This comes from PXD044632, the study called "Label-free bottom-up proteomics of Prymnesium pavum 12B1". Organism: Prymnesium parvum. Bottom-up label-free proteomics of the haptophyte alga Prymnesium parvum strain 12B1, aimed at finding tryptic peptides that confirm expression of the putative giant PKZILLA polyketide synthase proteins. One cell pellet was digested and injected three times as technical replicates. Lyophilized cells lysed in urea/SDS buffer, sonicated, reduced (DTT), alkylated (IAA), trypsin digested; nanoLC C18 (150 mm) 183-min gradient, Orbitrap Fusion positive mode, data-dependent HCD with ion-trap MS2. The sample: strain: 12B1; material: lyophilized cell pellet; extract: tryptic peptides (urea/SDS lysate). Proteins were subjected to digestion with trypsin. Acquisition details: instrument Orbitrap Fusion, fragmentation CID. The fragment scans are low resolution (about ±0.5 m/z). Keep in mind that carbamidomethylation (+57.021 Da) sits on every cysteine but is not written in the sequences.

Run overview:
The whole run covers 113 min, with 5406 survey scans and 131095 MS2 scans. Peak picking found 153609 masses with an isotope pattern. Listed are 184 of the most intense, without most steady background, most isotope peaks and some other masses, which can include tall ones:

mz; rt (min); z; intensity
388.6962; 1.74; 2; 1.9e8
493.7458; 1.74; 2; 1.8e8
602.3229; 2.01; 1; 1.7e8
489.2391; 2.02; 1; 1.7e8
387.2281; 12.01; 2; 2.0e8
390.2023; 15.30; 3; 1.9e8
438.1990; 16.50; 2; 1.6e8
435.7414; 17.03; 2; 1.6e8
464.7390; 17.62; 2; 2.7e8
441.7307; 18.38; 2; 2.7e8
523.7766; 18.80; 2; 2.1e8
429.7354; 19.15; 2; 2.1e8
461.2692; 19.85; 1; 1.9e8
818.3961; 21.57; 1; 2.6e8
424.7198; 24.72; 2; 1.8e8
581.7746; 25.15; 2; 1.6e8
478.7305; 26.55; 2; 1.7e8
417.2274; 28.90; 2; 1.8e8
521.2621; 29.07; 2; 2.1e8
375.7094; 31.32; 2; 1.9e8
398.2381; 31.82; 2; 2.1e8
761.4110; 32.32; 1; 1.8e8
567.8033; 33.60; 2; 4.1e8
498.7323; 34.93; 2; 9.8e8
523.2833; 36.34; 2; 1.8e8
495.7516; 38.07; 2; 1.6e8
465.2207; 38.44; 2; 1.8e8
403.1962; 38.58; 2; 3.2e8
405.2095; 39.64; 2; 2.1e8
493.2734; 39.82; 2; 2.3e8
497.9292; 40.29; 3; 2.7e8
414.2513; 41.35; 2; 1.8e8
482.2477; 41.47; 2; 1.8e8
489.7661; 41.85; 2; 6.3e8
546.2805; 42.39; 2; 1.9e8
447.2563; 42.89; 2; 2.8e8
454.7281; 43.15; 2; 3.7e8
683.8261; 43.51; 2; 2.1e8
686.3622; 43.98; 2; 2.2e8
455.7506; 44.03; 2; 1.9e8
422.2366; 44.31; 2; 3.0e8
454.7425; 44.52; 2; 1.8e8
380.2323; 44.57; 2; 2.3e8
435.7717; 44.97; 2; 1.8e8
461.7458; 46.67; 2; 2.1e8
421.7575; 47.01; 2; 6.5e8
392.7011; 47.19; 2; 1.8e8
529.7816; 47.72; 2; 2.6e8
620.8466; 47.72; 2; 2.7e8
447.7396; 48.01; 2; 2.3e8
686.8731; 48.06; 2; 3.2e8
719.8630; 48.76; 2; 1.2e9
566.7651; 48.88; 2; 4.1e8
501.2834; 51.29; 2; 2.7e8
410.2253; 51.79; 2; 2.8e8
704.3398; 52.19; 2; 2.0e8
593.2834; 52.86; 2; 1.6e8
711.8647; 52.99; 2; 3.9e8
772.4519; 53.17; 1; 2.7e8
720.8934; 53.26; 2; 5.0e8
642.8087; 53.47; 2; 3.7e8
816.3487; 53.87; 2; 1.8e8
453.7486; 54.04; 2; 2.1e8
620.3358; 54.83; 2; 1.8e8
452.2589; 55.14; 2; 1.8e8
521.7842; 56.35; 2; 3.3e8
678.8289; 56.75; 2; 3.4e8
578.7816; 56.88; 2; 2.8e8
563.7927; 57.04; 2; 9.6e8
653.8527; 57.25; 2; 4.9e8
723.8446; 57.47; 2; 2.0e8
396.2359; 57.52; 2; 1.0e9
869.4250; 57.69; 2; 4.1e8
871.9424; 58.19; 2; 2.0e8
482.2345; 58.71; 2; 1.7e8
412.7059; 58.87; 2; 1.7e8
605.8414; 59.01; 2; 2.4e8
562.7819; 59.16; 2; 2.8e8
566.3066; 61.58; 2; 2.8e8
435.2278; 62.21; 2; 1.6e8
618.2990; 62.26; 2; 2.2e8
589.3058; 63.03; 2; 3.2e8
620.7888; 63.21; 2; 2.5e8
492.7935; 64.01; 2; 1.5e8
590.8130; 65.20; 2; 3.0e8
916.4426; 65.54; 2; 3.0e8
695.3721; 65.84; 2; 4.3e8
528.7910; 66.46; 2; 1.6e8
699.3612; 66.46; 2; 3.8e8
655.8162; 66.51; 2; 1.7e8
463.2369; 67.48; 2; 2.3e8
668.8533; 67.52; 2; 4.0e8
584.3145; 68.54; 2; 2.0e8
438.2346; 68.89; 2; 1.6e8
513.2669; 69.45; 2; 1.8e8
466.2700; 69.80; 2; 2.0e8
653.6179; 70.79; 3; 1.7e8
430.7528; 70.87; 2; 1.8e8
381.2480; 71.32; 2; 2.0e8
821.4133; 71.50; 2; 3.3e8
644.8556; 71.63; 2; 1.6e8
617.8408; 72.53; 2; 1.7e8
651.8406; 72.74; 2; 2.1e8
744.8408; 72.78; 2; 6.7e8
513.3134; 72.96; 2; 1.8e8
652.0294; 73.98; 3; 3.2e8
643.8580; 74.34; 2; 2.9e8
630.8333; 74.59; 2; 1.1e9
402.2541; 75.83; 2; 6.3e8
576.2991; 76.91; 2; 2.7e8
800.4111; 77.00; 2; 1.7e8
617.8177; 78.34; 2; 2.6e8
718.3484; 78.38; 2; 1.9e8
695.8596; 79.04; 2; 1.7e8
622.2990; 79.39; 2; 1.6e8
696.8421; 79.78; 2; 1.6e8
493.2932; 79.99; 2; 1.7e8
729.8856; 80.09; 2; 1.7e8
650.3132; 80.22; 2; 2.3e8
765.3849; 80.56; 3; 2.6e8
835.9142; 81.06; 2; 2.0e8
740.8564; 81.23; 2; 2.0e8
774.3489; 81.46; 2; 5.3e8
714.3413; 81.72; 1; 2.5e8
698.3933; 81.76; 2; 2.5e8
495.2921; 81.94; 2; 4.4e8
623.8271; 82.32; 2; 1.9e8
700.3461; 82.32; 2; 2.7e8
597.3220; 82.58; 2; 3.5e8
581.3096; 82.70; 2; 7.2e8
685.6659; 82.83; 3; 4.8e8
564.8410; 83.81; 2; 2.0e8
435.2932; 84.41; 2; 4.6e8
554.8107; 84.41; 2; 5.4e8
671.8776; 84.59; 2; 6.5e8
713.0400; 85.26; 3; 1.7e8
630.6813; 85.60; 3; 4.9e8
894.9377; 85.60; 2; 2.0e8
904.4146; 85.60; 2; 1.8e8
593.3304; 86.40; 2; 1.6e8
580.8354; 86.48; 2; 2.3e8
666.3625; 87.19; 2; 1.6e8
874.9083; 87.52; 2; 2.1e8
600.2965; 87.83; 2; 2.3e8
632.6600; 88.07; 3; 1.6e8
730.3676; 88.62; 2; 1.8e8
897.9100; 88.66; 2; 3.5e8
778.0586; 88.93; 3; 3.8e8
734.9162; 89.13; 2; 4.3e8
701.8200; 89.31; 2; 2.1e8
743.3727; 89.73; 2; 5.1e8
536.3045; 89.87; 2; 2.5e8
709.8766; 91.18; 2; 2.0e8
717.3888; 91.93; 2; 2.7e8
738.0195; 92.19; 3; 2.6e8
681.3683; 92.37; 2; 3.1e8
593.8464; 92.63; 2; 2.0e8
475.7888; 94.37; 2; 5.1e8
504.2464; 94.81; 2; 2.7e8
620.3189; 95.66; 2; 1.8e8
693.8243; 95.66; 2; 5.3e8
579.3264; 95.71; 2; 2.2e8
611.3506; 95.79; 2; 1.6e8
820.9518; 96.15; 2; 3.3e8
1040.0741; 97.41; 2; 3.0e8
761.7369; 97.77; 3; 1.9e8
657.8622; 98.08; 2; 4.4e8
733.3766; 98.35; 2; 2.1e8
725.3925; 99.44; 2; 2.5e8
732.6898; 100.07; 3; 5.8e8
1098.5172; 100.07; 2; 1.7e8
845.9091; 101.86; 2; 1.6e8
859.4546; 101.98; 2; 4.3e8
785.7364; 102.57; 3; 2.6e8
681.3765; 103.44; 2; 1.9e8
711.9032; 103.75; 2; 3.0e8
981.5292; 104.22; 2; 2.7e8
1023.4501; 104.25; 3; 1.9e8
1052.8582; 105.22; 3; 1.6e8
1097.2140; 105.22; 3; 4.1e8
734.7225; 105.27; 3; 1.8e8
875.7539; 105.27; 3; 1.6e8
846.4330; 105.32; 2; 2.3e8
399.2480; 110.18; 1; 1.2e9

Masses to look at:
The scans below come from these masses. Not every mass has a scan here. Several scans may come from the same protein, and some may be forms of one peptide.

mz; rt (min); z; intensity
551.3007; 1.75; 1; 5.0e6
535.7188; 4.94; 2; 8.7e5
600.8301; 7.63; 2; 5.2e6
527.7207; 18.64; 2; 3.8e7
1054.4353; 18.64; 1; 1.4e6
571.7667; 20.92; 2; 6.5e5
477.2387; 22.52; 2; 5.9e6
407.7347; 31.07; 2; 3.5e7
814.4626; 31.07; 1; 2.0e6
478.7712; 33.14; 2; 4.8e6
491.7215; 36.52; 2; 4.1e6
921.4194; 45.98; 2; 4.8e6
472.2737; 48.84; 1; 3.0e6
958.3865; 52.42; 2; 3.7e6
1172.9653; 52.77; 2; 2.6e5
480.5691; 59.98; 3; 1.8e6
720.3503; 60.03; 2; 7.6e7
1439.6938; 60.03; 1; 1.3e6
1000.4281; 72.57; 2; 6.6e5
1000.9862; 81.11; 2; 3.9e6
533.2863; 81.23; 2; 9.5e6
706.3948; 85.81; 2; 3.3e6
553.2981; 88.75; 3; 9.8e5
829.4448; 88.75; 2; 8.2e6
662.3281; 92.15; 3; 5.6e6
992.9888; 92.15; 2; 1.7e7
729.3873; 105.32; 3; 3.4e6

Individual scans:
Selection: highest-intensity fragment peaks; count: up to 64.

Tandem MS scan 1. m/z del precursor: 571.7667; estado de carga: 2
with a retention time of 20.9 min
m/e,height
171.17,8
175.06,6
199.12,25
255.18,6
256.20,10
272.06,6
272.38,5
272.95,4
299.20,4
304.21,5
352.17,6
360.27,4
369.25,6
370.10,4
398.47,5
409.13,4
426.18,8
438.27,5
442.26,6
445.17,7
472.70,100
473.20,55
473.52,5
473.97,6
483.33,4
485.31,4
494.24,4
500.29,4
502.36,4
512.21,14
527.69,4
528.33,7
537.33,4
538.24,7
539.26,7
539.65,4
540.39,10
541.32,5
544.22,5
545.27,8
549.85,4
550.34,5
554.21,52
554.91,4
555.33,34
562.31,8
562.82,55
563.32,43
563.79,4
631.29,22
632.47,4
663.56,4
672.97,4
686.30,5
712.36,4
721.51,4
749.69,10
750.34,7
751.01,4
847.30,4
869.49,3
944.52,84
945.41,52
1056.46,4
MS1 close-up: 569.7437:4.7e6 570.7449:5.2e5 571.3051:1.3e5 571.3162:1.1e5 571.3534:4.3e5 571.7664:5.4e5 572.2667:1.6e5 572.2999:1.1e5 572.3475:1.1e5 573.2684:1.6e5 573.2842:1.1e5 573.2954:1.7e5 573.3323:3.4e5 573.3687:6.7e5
Peptide: PTPSEPTEER (0.98)
From: Uncharacterized protein (AB1Y20_002162, A0AB34JA73)
Assignments: {"171.17": "a2", "175.06": "y1", "199.12": "b2", "304.21": "y2", "472.70": "y8^2", "494.24": "b5-H2O", "512.21": "b5", "562.82": "precursor-H2O^2", "631.29": "y5", "632.47": "y5 13C", "847.30": "y7", "944.52": "y8", "945.41": "y8 13C"}

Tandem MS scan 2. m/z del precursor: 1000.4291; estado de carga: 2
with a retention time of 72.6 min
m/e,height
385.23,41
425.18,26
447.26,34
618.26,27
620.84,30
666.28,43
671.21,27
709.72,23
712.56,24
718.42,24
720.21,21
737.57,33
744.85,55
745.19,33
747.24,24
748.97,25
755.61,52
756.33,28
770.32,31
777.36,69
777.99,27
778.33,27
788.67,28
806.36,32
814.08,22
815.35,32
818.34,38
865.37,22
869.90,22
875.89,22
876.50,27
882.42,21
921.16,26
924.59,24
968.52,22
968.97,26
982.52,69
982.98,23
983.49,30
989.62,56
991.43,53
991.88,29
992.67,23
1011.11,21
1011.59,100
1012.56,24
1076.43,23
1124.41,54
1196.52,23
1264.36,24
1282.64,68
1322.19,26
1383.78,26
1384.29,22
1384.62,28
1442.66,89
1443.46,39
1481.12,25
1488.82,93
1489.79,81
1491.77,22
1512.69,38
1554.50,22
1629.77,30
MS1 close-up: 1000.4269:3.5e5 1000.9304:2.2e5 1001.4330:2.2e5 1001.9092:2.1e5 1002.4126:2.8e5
Peptide: SNVAWCSALSM(+15.99)SDGASNAR (0.90)
From: Phospholipase B-like (AB1Y20_002655, A0AB34J9S3)
Assignments: {"447.26": "y4", "718.42": "b6", "777.36": "y8", "876.50": "b8", "989.62": "b9", "991.43": "precursor-H2O^2", "1011.59": "y10", "1012.56": "y10 13C", "1076.43": "b10", "1124.41": "y11", "1282.64": "y13", "1442.66": "y14", "1443.46": "y14 13C"}

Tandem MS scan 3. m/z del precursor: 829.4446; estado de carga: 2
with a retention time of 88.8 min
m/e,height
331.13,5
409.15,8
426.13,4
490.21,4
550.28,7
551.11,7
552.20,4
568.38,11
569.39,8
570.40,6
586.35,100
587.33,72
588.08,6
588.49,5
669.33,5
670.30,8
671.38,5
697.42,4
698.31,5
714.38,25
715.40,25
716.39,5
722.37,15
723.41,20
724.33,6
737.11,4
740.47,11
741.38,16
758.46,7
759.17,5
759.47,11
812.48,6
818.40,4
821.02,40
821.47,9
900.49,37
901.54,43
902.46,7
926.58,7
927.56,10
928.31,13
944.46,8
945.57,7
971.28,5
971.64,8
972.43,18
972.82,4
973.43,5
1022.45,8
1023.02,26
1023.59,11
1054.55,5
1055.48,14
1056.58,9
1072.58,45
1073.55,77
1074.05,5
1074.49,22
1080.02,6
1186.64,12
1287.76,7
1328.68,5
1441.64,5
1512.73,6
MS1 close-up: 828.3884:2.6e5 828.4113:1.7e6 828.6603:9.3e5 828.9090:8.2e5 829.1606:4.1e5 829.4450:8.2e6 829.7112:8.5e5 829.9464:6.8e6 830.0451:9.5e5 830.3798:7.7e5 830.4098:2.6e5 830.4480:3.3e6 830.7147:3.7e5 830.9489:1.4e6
Peptide: SVANTLTAWQPGTLAK (0.90)
From: Phospholipase B-like (AB1Y20_002655, A0AB34J9S3)
Assignments: {"331.13": "y3", "568.38": "y6-H2O or b6-H2O", "586.35": "y6 or b6", "669.33": "b7-H2O", "670.30": "b7-NH3", "697.42": "y7-NH3", "714.38": "y7", "740.47": "b8-H2O", "741.38": "b8-NH3", "758.46": "b8", "900.49": "y8", "926.58": "b9-H2O", "944.46": "b9", "971.64": "y9", "1055.48": "b10-NH3", "1056.58": "b10-NH3 13C", "1072.58": "y10"}

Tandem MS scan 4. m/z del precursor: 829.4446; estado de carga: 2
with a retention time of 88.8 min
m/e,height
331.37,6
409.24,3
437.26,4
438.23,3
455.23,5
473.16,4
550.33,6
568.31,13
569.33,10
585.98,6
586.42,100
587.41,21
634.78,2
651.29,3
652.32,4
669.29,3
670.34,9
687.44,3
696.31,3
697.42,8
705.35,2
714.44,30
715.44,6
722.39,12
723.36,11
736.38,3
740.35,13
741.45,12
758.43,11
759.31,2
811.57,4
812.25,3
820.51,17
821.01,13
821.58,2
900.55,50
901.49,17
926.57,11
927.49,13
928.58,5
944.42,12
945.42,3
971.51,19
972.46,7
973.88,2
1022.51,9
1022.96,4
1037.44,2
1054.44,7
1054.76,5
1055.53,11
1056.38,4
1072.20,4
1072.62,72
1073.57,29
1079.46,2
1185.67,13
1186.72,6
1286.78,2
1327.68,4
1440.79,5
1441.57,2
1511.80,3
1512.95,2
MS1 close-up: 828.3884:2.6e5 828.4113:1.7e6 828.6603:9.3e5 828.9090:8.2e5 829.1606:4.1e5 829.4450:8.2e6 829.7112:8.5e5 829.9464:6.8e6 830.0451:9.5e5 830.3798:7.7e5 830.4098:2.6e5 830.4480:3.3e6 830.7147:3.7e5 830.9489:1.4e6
Same precursor as scan 3 and at about the same time. Recurring here: that scan's b8, b9, y3, y7, y8, y9 and y10.
Peptide: SVANTLTAWQPGTLAK (0.99)
From: Phospholipase B-like (AB1Y20_002655, A0AB34J9S3)
Assignments: {"331.37": "y3", "455.23": "b5-H2O", "473.16": "b5", "568.31": "b6-H2O", "586.42": "y6", "587.41": "y6 13C", "669.29": "b7-H2O", "670.34": "b7-NH3", "687.44": "b7", "697.42": "y7-NH3", "714.44": "y7", "715.44": "y7 13C", "736.38": "y14^2", "740.35": "b8-H2O", "758.43": "b8", "759.31": "b8 13C", "820.51": "precursor-H2O^2", "900.55": "y8", "901.49": "y8 13C", "926.57": "b9-H2O", "927.49": "b9-NH3", "928.58": "b9-NH3 13C", "944.42": "b9", "945.42": "b9 13C", "971.51": "y9", "972.46": "y9 13C", "1055.53": "b10-NH3", "1056.38": "b10-NH3 13C", "1072.62": "y10", "1073.57": "y10 13C", "1185.67": "y11", "1186.72": "y11 13C", "1286.78": "y12", "1327.68": "b13", "1440.79": "b14", "1511.80": "b15", "1512.95": "b15 13C"}

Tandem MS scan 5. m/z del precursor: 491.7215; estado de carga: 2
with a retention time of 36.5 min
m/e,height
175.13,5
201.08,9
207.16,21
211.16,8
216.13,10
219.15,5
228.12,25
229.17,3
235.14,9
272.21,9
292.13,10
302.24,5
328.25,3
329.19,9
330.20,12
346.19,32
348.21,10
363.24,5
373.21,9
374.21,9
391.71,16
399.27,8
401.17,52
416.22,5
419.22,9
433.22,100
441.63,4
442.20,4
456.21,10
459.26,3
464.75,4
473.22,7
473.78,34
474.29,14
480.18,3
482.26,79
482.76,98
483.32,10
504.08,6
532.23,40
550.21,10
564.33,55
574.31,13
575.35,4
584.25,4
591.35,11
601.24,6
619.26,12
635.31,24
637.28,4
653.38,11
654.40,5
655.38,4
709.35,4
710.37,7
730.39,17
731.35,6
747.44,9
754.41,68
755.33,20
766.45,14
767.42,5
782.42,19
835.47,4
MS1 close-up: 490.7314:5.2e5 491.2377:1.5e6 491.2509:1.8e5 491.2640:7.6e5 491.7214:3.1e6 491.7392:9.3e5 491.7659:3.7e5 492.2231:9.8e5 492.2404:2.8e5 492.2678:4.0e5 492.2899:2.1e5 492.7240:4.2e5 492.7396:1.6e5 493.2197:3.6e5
Peptide: EAFAMSGNR (0.99)
From: Phospholipase B-like (AB1Y20_002655, A0AB34J9S3)
Assignments: {"175.13": "y1", "201.08": "b2", "272.21": "y2-NH3", "328.25": "y3-H2O", "329.19": "y3-NH3", "330.20": "b3-H2O", "346.19": "y3", "348.21": "b3", "391.71": "y7^2", "401.17": "b4-H2O", "416.22": "y4-NH3", "419.22": "b4", "433.22": "y4", "482.76": "precursor-H2O^2", "532.23": "b5-H2O", "550.21": "b5", "564.33": "y5", "619.26": "b6-H2O", "635.31": "y6", "637.28": "b6", "782.42": "y7", "835.47": "y8-H2O"}

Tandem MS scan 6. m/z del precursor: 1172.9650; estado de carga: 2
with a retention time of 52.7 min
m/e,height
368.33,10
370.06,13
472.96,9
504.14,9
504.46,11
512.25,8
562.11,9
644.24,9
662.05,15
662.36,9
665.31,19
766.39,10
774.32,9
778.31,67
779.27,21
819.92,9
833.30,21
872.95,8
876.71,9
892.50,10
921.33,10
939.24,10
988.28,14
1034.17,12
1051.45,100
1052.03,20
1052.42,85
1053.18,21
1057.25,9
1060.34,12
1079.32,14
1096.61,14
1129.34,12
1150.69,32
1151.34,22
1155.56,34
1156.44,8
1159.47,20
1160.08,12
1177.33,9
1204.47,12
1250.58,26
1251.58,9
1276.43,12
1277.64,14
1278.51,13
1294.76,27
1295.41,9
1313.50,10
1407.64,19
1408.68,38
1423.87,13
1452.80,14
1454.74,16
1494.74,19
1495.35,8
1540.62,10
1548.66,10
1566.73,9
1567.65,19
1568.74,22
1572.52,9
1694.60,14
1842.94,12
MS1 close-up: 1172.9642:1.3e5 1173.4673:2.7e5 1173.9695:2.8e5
Peptide: ECSNCEASGTVVCINCQGSGR (0.90)
From: Uncharacterized protein (AB1Y20_020511, A0AB34JY86)
Assignments: {"504.46": "y5", "778.31": "y7", "779.27": "y7 13C", "833.30": "b7-H2O", "921.33": "b8-NH3", "1051.45": "y9", "1079.32": "b10-NH3", "1096.61": "b10", "1150.69": "y10", "1177.33": "b11-H2O", "1276.43": "b12-H2O", "1277.64": "b12-NH3", "1278.51": "b12-NH3 13C", "1407.64": "y13", "1454.74": "b13", "1494.74": "y14", "1548.66": "y15-NH3", "1567.65": "b14", "1568.74": "b14 13C", "1694.60": "y16"}

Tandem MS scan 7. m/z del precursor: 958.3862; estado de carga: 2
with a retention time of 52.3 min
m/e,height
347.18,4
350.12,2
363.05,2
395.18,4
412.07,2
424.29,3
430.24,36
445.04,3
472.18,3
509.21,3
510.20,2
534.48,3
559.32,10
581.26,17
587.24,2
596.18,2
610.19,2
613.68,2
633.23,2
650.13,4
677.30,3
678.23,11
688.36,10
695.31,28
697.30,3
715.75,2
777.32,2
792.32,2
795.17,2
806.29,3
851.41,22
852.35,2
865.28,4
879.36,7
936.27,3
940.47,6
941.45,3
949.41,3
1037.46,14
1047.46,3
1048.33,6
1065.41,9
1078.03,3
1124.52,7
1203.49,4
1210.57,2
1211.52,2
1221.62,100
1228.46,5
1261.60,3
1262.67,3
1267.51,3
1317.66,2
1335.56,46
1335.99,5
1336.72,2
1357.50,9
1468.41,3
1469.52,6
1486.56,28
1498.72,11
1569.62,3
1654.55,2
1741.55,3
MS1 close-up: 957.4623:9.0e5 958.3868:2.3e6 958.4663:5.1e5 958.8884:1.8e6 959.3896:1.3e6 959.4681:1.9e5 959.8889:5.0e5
Peptide: ADCAYNPSGEYEEPASR (0.99)
From: Phospholipase B-like (AB1Y20_002655, A0AB34J9S3)
Assignments: {"347.18": "b3", "430.24": "y4", "559.32": "y5", "581.26": "b5", "677.30": "b6-H2O", "678.23": "b6-NH3", "688.36": "y6", "695.31": "b6", "792.32": "b7", "851.41": "y7", "852.35": "y7 13C", "879.36": "b8", "936.27": "b9", "949.41": "precursor-H2O^2", "1037.46": "y9", "1047.46": "b10-H2O", "1048.33": "b10-NH3", "1065.41": "b10", "1124.52": "y10", "1203.49": "y11-H2O", "1210.57": "b11-H2O", "1211.52": "b11-NH3", "1221.62": "y11", "1228.46": "b11", "1317.66": "y12-H2O", "1335.56": "y12", "1357.50": "b12", "1469.52": "b13-NH3", "1486.56": "b13", "1498.72": "y13", "1569.62": "y14", "1741.55": "b16"}

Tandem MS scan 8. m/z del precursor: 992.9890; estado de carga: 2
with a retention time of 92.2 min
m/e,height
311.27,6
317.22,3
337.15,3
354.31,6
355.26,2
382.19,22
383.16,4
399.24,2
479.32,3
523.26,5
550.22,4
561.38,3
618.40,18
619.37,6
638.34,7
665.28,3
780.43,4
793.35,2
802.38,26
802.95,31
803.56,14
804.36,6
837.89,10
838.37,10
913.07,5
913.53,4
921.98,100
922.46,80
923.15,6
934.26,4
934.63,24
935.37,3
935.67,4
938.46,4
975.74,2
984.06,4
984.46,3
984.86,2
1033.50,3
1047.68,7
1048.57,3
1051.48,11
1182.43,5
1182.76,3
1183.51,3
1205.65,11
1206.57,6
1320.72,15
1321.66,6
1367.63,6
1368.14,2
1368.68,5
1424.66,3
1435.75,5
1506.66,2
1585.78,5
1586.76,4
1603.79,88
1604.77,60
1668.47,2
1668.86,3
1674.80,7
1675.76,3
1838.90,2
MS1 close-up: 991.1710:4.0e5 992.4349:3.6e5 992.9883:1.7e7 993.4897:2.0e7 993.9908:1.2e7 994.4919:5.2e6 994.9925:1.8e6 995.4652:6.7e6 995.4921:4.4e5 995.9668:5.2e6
Peptide: AAPAAPADDGTIMGQGPFGLK (0.99)
From: Mitochondrial phosphate carrier protein (AB1Y20_000962, A0AB34K9N9)
Assignments: {"311.27": "b4", "317.22": "y3", "354.31": "a5", "382.19": "b5", "383.16": "b5 13C", "479.32": "b6", "550.22": "b7", "561.38": "y5", "618.40": "y6", "619.37": "y6 13C", "665.28": "b8", "780.43": "b9", "802.38": "y16^2", "838.37": "y17^2", "921.98": "y19^2", "934.63": "y9", "938.46": "b11", "984.06": "precursor-H2O^2", "1033.50": "b12-H2O", "1047.68": "y10", "1048.57": "y10 13C", "1051.48": "b12", "1182.43": "b13", "1205.65": "y12", "1206.57": "y12 13C", "1320.72": "y13", "1321.66": "y13 13C", "1367.63": "b15", "1424.66": "b16", "1435.75": "y14", "1506.66": "y15", "1585.78": "y16-H2O", "1603.79": "y16", "1604.77": "y16 13C", "1668.86": "b18", "1674.80": "y17", "1675.76": "y17 13C", "1838.90": "b20"}

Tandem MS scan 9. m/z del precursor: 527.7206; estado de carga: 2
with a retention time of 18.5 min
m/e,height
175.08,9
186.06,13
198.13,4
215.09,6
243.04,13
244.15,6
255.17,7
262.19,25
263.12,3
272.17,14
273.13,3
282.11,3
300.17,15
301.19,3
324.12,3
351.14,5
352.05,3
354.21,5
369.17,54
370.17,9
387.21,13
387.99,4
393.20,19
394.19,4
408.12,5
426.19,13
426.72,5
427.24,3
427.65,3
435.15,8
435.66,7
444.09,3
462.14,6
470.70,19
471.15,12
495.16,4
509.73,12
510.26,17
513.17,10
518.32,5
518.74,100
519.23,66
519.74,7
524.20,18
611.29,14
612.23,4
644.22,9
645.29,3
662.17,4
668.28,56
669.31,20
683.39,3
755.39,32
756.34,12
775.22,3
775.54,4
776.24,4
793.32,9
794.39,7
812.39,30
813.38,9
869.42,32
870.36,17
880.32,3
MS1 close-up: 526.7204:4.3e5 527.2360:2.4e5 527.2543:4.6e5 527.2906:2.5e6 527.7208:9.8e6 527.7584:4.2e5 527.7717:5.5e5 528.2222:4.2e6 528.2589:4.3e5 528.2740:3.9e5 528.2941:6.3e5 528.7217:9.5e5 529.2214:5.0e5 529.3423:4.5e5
Peptide: GGAGGSGSMMSR (0.99)
From: Mitochondrial phosphate carrier protein (AB1Y20_000962, A0AB34K9N9)
Assignments: {"175.08": "y1", "186.06": "b3", "215.09": "a4", "243.04": "b4", "262.19": "y2", "272.17": "a5", "282.11": "b5-H2O", "300.17": "b5", "369.17": "b6-H2O", "370.17": "b6-H2O 13C", "387.21": "b6", "393.20": "y3", "394.19": "y3 13C", "426.19": "b7-H2O", "444.09": "b7", "470.70": "y10^2", "513.17": "b8-H2O", "518.74": "precursor-H2O^2", "524.20": "y4", "611.29": "y5", "612.23": "y5 13C", "644.22": "b9-H2O", "645.29": "b9-H2O 13C", "662.17": "b9", "668.28": "y6", "669.31": "y6 13C", "755.39": "y7", "756.34": "y7 13C", "775.22": "b10-H2O", "793.32": "b10", "812.39": "y8", "813.38": "y8 13C", "869.42": "y9", "870.36": "y9 13C", "880.32": "b11"}

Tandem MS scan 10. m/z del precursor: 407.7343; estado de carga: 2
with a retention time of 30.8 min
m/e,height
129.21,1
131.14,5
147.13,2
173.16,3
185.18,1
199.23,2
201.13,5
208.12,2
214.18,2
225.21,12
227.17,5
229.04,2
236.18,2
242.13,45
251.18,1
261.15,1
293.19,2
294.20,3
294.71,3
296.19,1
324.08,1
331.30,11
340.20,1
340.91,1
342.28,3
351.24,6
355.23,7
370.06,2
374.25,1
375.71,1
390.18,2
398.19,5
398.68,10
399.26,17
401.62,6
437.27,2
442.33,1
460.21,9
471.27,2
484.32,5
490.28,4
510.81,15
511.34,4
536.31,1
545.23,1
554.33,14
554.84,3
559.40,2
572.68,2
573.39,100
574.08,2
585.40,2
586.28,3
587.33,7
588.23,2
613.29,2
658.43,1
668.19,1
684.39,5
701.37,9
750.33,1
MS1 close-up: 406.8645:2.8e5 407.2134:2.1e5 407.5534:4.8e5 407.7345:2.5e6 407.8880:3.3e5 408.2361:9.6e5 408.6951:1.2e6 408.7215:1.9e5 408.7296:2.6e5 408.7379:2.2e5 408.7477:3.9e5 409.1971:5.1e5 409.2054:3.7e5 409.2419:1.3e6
Peptide: IQLEPSK (0.95)
From: Mitochondrial phosphate carrier protein (AB1Y20_000962, A0AB34K9N9)
Assignments: {"147.13": "y1", "225.21": "b2-NH3", "242.13": "b2", "331.30": "y3", "351.24": "y6^2", "355.23": "b3", "398.68": "precursor-H2O^2", "460.21": "y4", "484.32": "b4", "573.39": "y5", "684.39": "y6-NH3", "701.37": "y6"}

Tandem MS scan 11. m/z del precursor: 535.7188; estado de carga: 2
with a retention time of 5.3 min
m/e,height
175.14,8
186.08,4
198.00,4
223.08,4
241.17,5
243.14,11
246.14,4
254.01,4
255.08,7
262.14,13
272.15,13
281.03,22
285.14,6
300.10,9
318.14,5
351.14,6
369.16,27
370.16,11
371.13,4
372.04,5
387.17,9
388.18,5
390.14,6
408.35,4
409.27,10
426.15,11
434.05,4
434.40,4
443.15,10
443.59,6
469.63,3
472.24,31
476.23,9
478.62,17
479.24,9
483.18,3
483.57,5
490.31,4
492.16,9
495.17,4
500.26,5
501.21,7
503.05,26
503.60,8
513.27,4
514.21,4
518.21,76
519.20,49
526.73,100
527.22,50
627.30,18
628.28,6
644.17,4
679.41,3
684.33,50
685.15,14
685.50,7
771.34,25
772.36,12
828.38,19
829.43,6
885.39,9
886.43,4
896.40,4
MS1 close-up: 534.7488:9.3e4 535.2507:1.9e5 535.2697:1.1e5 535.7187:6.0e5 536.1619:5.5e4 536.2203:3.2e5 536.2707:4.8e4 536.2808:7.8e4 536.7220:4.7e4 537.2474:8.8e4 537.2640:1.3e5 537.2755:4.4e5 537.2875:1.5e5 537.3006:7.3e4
Against scan 9, the neutral mass is about 16.00 Da heavier. Recurring here: that scan's b3, b4, b5, b6, y1 and y2. Shifted by that mass: that scan's b11 to 896.40, y3 to 409.27, y5 to 627.30, y6 to 684.33, y7 to 771.34.
Peptide: GGAGGSGSMM(+15.99)SR (0.95)
From: Mitochondrial phosphate carrier protein (AB1Y20_000962, A0AB34K9N9)
Assignments: {"175.14": "y1", "186.08": "b3", "243.14": "b4", "262.14": "y2", "272.15": "a5", "300.10": "b5", "369.16": "b6-H2O", "387.17": "b6", "409.27": "y3", "426.15": "b7-H2O", "443.15": "y9^2", "513.27": "b8-H2O", "526.73": "precursor-H2O^2", "627.30": "y5", "628.28": "y5 13C", "684.33": "y6", "685.15": "y6 13C", "771.34": "y7", "772.36": "y7 13C", "828.38": "y8", "829.43": "y8 13C", "885.39": "y9", "886.43": "y9 13C", "896.40": "b11"}

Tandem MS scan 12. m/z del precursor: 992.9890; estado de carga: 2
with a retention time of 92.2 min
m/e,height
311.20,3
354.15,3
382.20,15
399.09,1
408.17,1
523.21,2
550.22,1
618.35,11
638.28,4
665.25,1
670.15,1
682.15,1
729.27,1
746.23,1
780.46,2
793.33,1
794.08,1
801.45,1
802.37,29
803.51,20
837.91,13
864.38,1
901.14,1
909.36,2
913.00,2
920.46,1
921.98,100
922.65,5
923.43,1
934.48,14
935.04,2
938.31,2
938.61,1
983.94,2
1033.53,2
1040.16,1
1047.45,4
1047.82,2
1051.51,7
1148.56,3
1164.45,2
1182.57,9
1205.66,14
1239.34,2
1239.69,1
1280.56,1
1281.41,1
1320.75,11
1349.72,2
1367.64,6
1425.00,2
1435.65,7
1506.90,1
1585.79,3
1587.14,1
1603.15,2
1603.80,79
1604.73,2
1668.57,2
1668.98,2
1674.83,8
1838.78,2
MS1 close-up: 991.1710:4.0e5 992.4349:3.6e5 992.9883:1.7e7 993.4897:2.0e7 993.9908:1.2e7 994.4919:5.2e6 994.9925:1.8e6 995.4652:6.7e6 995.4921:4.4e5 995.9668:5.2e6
The same precursor as scan 8 and at about the same time. Recurring here: scan 8's y12, y13, y14, y16, y16^2, y17, y17^2 and y19^2.
Peptide: AAPAAPADDGTIMGQGPFGLK (0.99)
From: Mitochondrial phosphate carrier protein (AB1Y20_000962, A0AB34K9N9)
Assignments: {"311.20": "b4", "354.15": "a5", "382.20": "b5", "618.35": "y6", "780.46": "b9", "802.37": "y16^2", "837.91": "y17^2", "913.00": "y19-H2O^2", "920.46": "b11-H2O", "921.98": "y19^2", "934.48": "y9", "938.31": "b11", "1033.53": "b12-H2O", "1047.45": "y10", "1051.51": "b12", "1148.56": "y11", "1182.57": "b13", "1205.66": "y12", "1320.75": "y13", "1367.64": "b15", "1435.65": "y14", "1585.79": "y16-H2O", "1603.80": "y16", "1604.73": "y16 13C", "1674.83": "y17"}

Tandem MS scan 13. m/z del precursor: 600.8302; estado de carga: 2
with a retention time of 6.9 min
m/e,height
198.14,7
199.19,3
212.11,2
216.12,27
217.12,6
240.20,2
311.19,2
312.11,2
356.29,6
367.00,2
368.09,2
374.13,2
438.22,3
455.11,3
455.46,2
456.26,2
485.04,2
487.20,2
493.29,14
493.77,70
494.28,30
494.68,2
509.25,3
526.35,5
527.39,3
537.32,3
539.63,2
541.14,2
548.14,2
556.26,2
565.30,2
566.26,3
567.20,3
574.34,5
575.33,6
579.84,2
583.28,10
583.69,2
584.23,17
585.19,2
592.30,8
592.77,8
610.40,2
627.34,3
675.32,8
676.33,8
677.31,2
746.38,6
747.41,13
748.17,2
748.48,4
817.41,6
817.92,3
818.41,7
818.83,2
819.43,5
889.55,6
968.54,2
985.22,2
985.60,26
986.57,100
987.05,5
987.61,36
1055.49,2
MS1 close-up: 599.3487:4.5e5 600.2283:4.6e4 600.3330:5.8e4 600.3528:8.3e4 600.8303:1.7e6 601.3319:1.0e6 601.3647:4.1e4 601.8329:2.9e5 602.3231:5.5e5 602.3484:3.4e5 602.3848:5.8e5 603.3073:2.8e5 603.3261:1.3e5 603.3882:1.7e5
Peptide: no reliable match

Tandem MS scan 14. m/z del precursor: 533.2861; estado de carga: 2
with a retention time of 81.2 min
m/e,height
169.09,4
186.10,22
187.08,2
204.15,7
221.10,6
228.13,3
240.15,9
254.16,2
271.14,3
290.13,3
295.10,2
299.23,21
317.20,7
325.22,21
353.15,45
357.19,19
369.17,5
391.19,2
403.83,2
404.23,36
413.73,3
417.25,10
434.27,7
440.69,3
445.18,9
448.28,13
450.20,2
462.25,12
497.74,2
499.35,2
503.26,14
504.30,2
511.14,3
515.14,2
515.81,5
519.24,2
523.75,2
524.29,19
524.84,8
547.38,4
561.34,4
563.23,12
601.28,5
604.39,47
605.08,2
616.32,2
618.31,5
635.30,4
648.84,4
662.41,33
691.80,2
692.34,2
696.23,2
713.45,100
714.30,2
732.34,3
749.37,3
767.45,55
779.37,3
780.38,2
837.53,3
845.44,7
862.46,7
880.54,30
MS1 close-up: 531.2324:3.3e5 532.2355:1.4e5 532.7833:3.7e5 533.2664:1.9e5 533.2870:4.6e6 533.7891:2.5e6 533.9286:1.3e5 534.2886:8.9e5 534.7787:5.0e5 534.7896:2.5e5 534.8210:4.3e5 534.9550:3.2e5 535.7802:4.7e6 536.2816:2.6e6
Peptide: ANLYGVMLGK (0.99)
From: Phospholipase B-like (AB1Y20_002655, A0AB34J9S3)
Assignments: {"169.09": "b2-NH3", "186.10": "b2", "204.15": "y2", "271.14": "a3", "299.23": "b3", "317.20": "y3", "434.27": "a4", "445.18": "b4-NH3", "448.28": "y4", "462.25": "b4", "519.24": "b5", "524.29": "precursor-H2O^2", "547.38": "y5", "601.28": "b6-NH3", "604.39": "y6", "618.31": "b6", "732.34": "b7-NH3", "749.37": "b7", "767.45": "y7", "845.44": "b8-NH3", "862.46": "b8", "880.54": "y8"}

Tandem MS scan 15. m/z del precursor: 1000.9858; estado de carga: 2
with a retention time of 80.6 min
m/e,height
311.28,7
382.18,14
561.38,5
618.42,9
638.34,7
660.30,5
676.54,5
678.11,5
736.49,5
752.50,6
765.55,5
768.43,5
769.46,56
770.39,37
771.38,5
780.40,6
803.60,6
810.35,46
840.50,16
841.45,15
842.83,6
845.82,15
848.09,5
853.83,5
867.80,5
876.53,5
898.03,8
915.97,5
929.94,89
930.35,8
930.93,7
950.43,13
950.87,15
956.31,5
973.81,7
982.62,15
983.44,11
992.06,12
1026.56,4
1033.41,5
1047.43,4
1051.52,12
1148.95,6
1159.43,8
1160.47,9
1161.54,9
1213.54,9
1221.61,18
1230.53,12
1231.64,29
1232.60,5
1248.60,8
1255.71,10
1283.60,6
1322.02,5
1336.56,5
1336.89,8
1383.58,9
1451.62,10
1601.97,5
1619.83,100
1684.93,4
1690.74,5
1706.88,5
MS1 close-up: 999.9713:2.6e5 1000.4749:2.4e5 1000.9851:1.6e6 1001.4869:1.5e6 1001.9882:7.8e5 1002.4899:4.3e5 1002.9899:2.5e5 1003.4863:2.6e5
Relative to scan 8, this peptide measures about 15.99 Da heavier. The peaks in common include that scan's b4, b5, b9, b12, y5 and y6. Shifted by that mass: that scan's b15 to 1383.58, b18 to 1684.93, y9 to 950.43, y12 to 1221.61, y13 to 1336.89.
Peptide: AAPAAPADDGTIM(+15.99)GQGPFGLK (0.99)
From: Mitochondrial phosphate carrier protein (AB1Y20_000962, A0AB34K9N9)
Assignments: {"311.28": "b4", "382.18": "b5", "561.38": "y5", "618.42": "y6", "752.50": "a9", "780.40": "b9", "803.60": "y8", "810.35": "y16^2", "845.82": "y17^2", "929.94": "y19^2", "950.43": "y9", "992.06": "precursor-H2O^2", "1033.41": "b12-H2O", "1051.52": "b12", "1221.61": "y12", "1255.71": "b14", "1336.89": "y13", "1383.58": "b15", "1451.62": "y14", "1619.83": "y16", "1684.93": "b18", "1690.74": "y17"}

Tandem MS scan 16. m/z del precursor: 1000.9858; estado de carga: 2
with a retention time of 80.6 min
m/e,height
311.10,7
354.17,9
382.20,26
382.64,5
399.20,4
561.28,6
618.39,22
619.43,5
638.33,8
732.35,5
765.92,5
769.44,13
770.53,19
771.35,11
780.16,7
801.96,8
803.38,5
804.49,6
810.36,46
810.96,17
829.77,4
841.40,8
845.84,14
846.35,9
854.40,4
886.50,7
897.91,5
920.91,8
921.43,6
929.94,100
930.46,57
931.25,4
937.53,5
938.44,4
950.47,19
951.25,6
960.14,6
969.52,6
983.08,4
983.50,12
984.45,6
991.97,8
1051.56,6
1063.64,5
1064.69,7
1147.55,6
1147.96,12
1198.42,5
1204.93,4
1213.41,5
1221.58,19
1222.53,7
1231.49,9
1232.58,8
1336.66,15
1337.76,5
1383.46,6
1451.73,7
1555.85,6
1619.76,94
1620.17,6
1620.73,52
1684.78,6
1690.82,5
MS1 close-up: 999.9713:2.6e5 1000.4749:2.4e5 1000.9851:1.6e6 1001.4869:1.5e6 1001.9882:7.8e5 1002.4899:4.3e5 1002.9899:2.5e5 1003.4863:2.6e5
Same precursor as scan 15 and at about the same time. Shared peaks include scan 15's y12, y13, y14, y16, y16^2, y17, y17^2 and y19^2.
Peptide: AAPAAPADDGTIM(+15.99)GQGPFGLK (0.99)
From: Mitochondrial phosphate carrier protein (AB1Y20_000962, A0AB34K9N9)
Assignments: {"311.10": "b4", "354.17": "a5", "382.20": "b5", "561.28": "y5", "618.39": "y6", "619.43": "y6 13C", "803.38": "y8", "810.36": "y16^2", "845.84": "y17^2", "920.91": "y19-H2O^2", "929.94": "y19^2", "938.44": "b11", "950.47": "y9", "991.97": "precursor-H2O^2", "1051.56": "b12", "1063.64": "y10", "1147.55": "y11-NH3", "1198.42": "b13", "1221.58": "y12", "1222.53": "y12 13C", "1336.66": "y13", "1337.76": "y13 13C", "1451.73": "y14", "1619.76": "y16", "1684.78": "b18", "1690.82": "y17"}

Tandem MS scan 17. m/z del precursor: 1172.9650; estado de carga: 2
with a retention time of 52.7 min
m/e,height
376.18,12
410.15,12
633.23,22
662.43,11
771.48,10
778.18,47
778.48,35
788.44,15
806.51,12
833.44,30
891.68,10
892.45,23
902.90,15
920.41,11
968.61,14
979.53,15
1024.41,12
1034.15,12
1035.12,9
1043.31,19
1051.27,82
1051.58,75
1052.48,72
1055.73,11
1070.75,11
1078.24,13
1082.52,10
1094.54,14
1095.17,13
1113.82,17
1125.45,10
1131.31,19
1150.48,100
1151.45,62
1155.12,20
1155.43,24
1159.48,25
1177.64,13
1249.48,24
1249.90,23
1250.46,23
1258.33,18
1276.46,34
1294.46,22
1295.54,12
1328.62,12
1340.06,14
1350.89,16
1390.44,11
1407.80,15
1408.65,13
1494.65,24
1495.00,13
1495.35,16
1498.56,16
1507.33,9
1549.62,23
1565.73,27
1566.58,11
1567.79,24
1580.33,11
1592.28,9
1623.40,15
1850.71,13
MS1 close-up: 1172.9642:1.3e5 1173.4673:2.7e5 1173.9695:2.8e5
Same precursor as scan 6 and at about the same time. Shared peaks include scan 6's b14, y7, y9, y10, y13 and y14.
Peptide: ECSNCEASGTVVCINCQGSGR (0.99)
From: Uncharacterized protein (AB1Y20_020511, A0AB34JY86)
Assignments: {"376.18": "y4", "633.23": "b5-H2O", "778.18": "y7", "920.41": "b8-H2O", "1051.27": "y9", "1078.24": "b10-H2O", "1150.48": "y10", "1151.45": "y10 13C", "1249.48": "y11", "1276.46": "b12-H2O", "1294.46": "b12", "1295.54": "b12 13C", "1407.80": "y13", "1408.65": "y13 13C", "1494.65": "y14", "1549.62": "b14-H2O", "1565.73": "y15", "1566.58": "y15 13C", "1567.79": "b14"}

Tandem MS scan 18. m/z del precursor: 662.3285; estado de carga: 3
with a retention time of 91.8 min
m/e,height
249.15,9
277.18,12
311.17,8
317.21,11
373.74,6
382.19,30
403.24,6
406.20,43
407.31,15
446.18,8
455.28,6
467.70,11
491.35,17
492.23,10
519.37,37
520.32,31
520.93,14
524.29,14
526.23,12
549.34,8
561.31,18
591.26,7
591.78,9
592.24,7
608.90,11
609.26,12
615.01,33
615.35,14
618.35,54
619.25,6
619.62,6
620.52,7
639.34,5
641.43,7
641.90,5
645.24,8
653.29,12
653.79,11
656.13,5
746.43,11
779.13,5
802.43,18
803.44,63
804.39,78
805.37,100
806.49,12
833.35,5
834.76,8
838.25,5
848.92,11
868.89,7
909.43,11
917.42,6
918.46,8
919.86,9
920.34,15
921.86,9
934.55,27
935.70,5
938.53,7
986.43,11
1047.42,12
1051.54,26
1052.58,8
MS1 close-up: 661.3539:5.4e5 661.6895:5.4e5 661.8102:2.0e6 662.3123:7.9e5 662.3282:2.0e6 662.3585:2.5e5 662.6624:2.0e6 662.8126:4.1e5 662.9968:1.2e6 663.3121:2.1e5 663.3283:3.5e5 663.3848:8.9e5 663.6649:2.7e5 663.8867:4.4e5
Same neutral mass as scan 8, in a different charge state and at about the same time. Shared peaks include scan 8's b12, y3, y5, y6, y9, y10, y16^2 and y19^2.
Peptide: AAPAAPADDGTIMGQGPFGLK (0.99)
From: Mitochondrial phosphate carrier protein (AB1Y20_000962, A0AB34K9N9)
Assignments: {"311.17": "b4", "317.21": "y3", "373.74": "y7^2", "382.19": "b5", "446.18": "y4-H2O", "467.70": "y9^2", "524.29": "y10^2", "526.23": "b12^2", "561.31": "y5", "591.78": "b13^2", "618.35": "y6", "619.25": "y6 13C", "620.52": "b14^2", "746.43": "y7", "802.43": "y16^2", "803.44": "y8", "917.42": "y9-NH3", "919.86": "b20^2", "921.86": "y19^2", "934.55": "y9", "935.70": "y9 13C", "938.53": "b11", "1047.42": "y10", "1051.54": "b12", "1052.58": "b12 13C"}

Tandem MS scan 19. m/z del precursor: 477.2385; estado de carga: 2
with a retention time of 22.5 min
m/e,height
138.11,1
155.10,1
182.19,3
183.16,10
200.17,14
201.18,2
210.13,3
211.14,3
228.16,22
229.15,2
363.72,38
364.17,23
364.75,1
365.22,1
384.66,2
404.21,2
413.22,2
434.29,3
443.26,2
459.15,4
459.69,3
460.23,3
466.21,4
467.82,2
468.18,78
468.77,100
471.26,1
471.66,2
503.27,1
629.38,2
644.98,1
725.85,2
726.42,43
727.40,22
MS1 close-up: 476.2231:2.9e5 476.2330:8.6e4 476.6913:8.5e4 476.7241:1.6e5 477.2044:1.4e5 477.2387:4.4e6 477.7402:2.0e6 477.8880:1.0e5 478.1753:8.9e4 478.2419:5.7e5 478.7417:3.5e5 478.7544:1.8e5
Peptide: QVPYTM(+15.99)AK (0.99)
From: Mitochondrial phosphate carrier protein (AB1Y20_000962, A0AB34K9N9)
Assignments: {"200.17": "a2 or y2-H2O", "210.13": "b2-H2O", "228.16": "b2", "363.72": "y6^2", "413.22": "y7^2", "466.21": "y4", "468.18": "precursor-H2O^2", "726.42": "y6", "727.40": "y6 13C"}

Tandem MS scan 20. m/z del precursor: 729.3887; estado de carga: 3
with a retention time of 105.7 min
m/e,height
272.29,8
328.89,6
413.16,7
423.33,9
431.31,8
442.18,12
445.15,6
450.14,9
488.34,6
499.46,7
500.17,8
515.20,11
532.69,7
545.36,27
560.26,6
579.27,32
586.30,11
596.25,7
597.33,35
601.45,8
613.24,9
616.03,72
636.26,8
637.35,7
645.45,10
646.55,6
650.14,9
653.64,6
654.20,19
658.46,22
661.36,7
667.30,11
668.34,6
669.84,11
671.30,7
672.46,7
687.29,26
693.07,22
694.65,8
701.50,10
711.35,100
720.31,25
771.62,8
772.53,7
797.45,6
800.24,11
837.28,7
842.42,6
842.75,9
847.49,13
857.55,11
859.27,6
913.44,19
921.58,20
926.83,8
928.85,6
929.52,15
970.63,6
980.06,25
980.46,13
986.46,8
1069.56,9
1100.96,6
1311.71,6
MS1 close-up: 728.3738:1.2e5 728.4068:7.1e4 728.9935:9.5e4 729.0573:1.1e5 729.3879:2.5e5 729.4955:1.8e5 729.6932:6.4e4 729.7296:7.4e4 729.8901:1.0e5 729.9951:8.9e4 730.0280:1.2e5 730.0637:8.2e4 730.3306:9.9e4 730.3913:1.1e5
Peptide: LINIASETGIVNLCTSGLGPR isolated at M+1 (0.90)
From: Mitochondrial phosphate carrier protein (AB1Y20_000962, A0AB34K9N9)
Assignments: {"272.29": "y2", "442.18": "y4", "586.30": "y6", "613.24": "b12^2", "669.84": "b13^2", "672.46": "y13^2", "687.29": "y7", "800.24": "b15^2", "842.42": "b8", "847.49": "y8", "857.55": "y17-H2O^2", "928.85": "b18^2", "980.06": "y19^2"}

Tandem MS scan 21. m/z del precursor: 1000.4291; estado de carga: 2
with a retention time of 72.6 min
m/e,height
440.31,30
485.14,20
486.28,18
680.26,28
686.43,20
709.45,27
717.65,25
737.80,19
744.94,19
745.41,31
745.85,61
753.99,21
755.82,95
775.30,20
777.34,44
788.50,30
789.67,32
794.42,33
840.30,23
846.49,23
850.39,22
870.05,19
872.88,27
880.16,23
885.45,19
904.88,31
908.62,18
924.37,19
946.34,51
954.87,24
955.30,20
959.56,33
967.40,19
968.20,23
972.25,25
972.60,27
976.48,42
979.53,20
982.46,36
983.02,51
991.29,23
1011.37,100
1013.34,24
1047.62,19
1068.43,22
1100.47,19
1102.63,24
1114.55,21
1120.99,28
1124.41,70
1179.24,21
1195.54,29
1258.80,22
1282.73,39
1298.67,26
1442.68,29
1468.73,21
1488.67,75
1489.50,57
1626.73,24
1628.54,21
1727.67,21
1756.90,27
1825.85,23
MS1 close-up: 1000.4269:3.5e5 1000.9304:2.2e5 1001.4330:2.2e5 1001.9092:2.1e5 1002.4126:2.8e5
Same precursor as scan 2 and at about the same time. The peaks in common include scan 2's y8, y10, y11, y13 and y14.
Peptide: SNVAWCSALSM(+15.99)SDGASNAR (0.99)
From: Phospholipase B-like (AB1Y20_002655, A0AB34J9S3)
Assignments: {"777.34": "y8", "850.39": "y16^2", "924.37": "y9", "991.29": "precursor-H2O^2", "1011.37": "y10", "1124.41": "y11", "1195.54": "y12", "1282.73": "y13", "1442.68": "y14", "1628.54": "y15", "1825.85": "b18"}

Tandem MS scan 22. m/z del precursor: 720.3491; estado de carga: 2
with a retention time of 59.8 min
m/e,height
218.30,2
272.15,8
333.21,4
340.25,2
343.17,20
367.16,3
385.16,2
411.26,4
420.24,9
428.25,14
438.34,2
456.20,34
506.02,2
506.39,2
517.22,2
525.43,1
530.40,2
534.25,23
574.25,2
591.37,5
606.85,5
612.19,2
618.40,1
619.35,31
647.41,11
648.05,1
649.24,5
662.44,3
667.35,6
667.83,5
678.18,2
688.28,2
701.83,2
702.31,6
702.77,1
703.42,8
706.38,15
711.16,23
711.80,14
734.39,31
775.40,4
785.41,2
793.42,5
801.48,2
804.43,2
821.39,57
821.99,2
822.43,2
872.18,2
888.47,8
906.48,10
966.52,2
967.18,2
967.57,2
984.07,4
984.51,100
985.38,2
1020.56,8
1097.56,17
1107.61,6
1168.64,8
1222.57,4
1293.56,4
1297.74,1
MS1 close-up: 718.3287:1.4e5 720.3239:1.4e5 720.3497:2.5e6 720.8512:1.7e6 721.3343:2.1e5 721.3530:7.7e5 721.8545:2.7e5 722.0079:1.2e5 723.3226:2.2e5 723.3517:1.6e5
Peptide: AAEAIYSSLNSDAK (0.99)
From: Mitochondrial phosphate carrier protein (AB1Y20_000962, A0AB34K9N9)
Assignments: {"218.30": "y2", "272.15": "b3", "333.21": "y3", "343.17": "b4", "411.26": "y8^2", "420.24": "y4", "428.25": "a5", "438.34": "b5-H2O", "456.20": "b5", "534.25": "y5", "591.37": "a6", "619.35": "b6", "647.41": "y6", "688.28": "b7-H2O", "706.38": "b7", "711.16": "precursor-H2O^2", "734.39": "y7", "775.40": "b8-H2O", "793.42": "b8", "821.39": "y8", "888.47": "b9-H2O", "906.48": "b9", "966.52": "y9-H2O", "967.57": "y9-NH3", "984.51": "y9", "985.38": "y9 13C", "1020.56": "b10", "1097.56": "y10", "1107.61": "b11", "1168.64": "y11", "1222.57": "b12", "1293.56": "b13"}

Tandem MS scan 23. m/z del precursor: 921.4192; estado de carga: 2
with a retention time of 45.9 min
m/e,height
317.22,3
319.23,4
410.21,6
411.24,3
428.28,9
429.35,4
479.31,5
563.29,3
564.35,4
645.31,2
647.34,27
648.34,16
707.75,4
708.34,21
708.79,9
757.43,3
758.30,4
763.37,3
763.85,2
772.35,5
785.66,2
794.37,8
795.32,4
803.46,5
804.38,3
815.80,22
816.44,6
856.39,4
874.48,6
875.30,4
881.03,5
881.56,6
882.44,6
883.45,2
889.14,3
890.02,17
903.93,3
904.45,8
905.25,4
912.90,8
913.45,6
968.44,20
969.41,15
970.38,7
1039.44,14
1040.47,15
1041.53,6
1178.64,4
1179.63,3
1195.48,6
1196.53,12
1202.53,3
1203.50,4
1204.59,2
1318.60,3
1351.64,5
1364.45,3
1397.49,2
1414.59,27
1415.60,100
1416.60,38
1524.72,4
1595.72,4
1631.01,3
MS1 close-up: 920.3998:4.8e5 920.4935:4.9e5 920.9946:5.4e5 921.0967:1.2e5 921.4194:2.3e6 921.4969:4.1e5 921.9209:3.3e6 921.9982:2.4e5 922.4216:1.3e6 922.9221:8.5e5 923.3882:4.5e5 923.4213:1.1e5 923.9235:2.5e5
Peptide: LVSQPDYASSM(+15.99)PACATK (0.99)
From: Mitochondrial phosphate carrier protein (AB1Y20_000962, A0AB34K9N9)
Assignments: {"319.23": "y3", "410.21": "b4-H2O", "428.28": "b4", "479.31": "y4", "647.34": "y6", "794.37": "y7", "795.32": "y7 13C", "803.46": "b7", "804.38": "b7 13C", "815.80": "y15^2", "874.48": "b8", "875.30": "b8 13C", "968.44": "y9", "969.41": "y9 13C", "1039.44": "y10", "1178.64": "b11-NH3", "1179.63": "b11-NH3 13C", "1195.48": "b11", "1202.53": "y11", "1397.49": "y13-NH3", "1414.59": "y13", "1524.72": "y14-H2O"}

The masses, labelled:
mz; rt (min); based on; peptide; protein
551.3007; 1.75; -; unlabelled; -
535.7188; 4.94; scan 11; GGAGGSGSMM(+15.99)SR; Mitochondrial phosphate carrier protein (A0AB34K9N9)
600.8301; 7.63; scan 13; unlabelled; -
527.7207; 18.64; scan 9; GGAGGSGSMMSR; Mitochondrial phosphate carrier protein (A0AB34K9N9)
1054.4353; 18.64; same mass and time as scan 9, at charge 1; GGAGGSGSMMSR; Mitochondrial phosphate carrier protein (A0AB34K9N9)
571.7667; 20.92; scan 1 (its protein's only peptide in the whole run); PTPSEPTEER; Uncharacterized protein (A0AB34JA73) (rests on one peptide)
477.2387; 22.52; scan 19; QVPYTM(+15.99)AK; Mitochondrial phosphate carrier protein (A0AB34K9N9)
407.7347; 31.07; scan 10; IQLEPSK; Mitochondrial phosphate carrier protein (A0AB34K9N9)
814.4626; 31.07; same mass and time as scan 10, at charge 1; IQLEPSK; Mitochondrial phosphate carrier protein (A0AB34K9N9)
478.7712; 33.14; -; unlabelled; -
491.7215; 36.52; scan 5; EAFAMSGNR; Phospholipase B-like (A0AB34J9S3)
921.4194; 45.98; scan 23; LVSQPDYASSM(+15.99)PACATK; Mitochondrial phosphate carrier protein (A0AB34K9N9)
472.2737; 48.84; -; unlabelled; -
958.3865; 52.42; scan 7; ADCAYNPSGEYEEPASR; Phospholipase B-like (A0AB34J9S3)
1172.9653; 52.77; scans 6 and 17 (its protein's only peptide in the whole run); ECSNCEASGTVVCINCQGSGR; Uncharacterized protein (A0AB34JY86) (rests on one peptide)
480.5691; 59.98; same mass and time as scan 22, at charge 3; AAEAIYSSLNSDAK; Mitochondrial phosphate carrier protein (A0AB34K9N9)
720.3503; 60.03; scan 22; AAEAIYSSLNSDAK; Mitochondrial phosphate carrier protein (A0AB34K9N9)
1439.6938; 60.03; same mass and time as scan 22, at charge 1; AAEAIYSSLNSDAK; Mitochondrial phosphate carrier protein (A0AB34K9N9)
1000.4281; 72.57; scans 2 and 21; SNVAWCSALSM(+15.99)SDGASNAR; Phospholipase B-like (A0AB34J9S3)
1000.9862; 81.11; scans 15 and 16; AAPAAPADDGTIM(+15.99)GQGPFGLK; Mitochondrial phosphate carrier protein (A0AB34K9N9)
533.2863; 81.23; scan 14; ANLYGVMLGK; Phospholipase B-like (A0AB34J9S3)
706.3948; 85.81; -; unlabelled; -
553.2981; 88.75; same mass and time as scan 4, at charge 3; SVANTLTAWQPGTLAK; Phospholipase B-like (A0AB34J9S3)
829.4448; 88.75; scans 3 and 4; SVANTLTAWQPGTLAK; Phospholipase B-like (A0AB34J9S3)
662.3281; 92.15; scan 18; AAPAAPADDGTIMGQGPFGLK; Mitochondrial phosphate carrier protein (A0AB34K9N9)
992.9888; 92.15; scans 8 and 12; AAPAAPADDGTIMGQGPFGLK; Mitochondrial phosphate carrier protein (A0AB34K9N9)
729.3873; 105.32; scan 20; LINIASETGIVNLCTSGLGPR isolated at M+1; Mitochondrial phosphate carrier protein (A0AB34K9N9)

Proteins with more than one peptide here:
- Scans 2, 3, 4, 5, 7, 14 and 21: 5 peptides of Phospholipase B-like (AB1Y20_002655, A0AB34J9S3). These scans cover residues 33-48, 87-105, 142-167 and 269-278 of its 307 residues.
- Scans 8, 9, 10, 11, 12, 15, 16, 18, 19, 20, 22 and 23: 7 peptides of Mitochondrial phosphate carrier protein (AB1Y20_000962, A0AB34K9N9). These scans cover residues 26-46, 76-82, 174-190, 212-219, 226-239 and 278-310 of its 346 residues.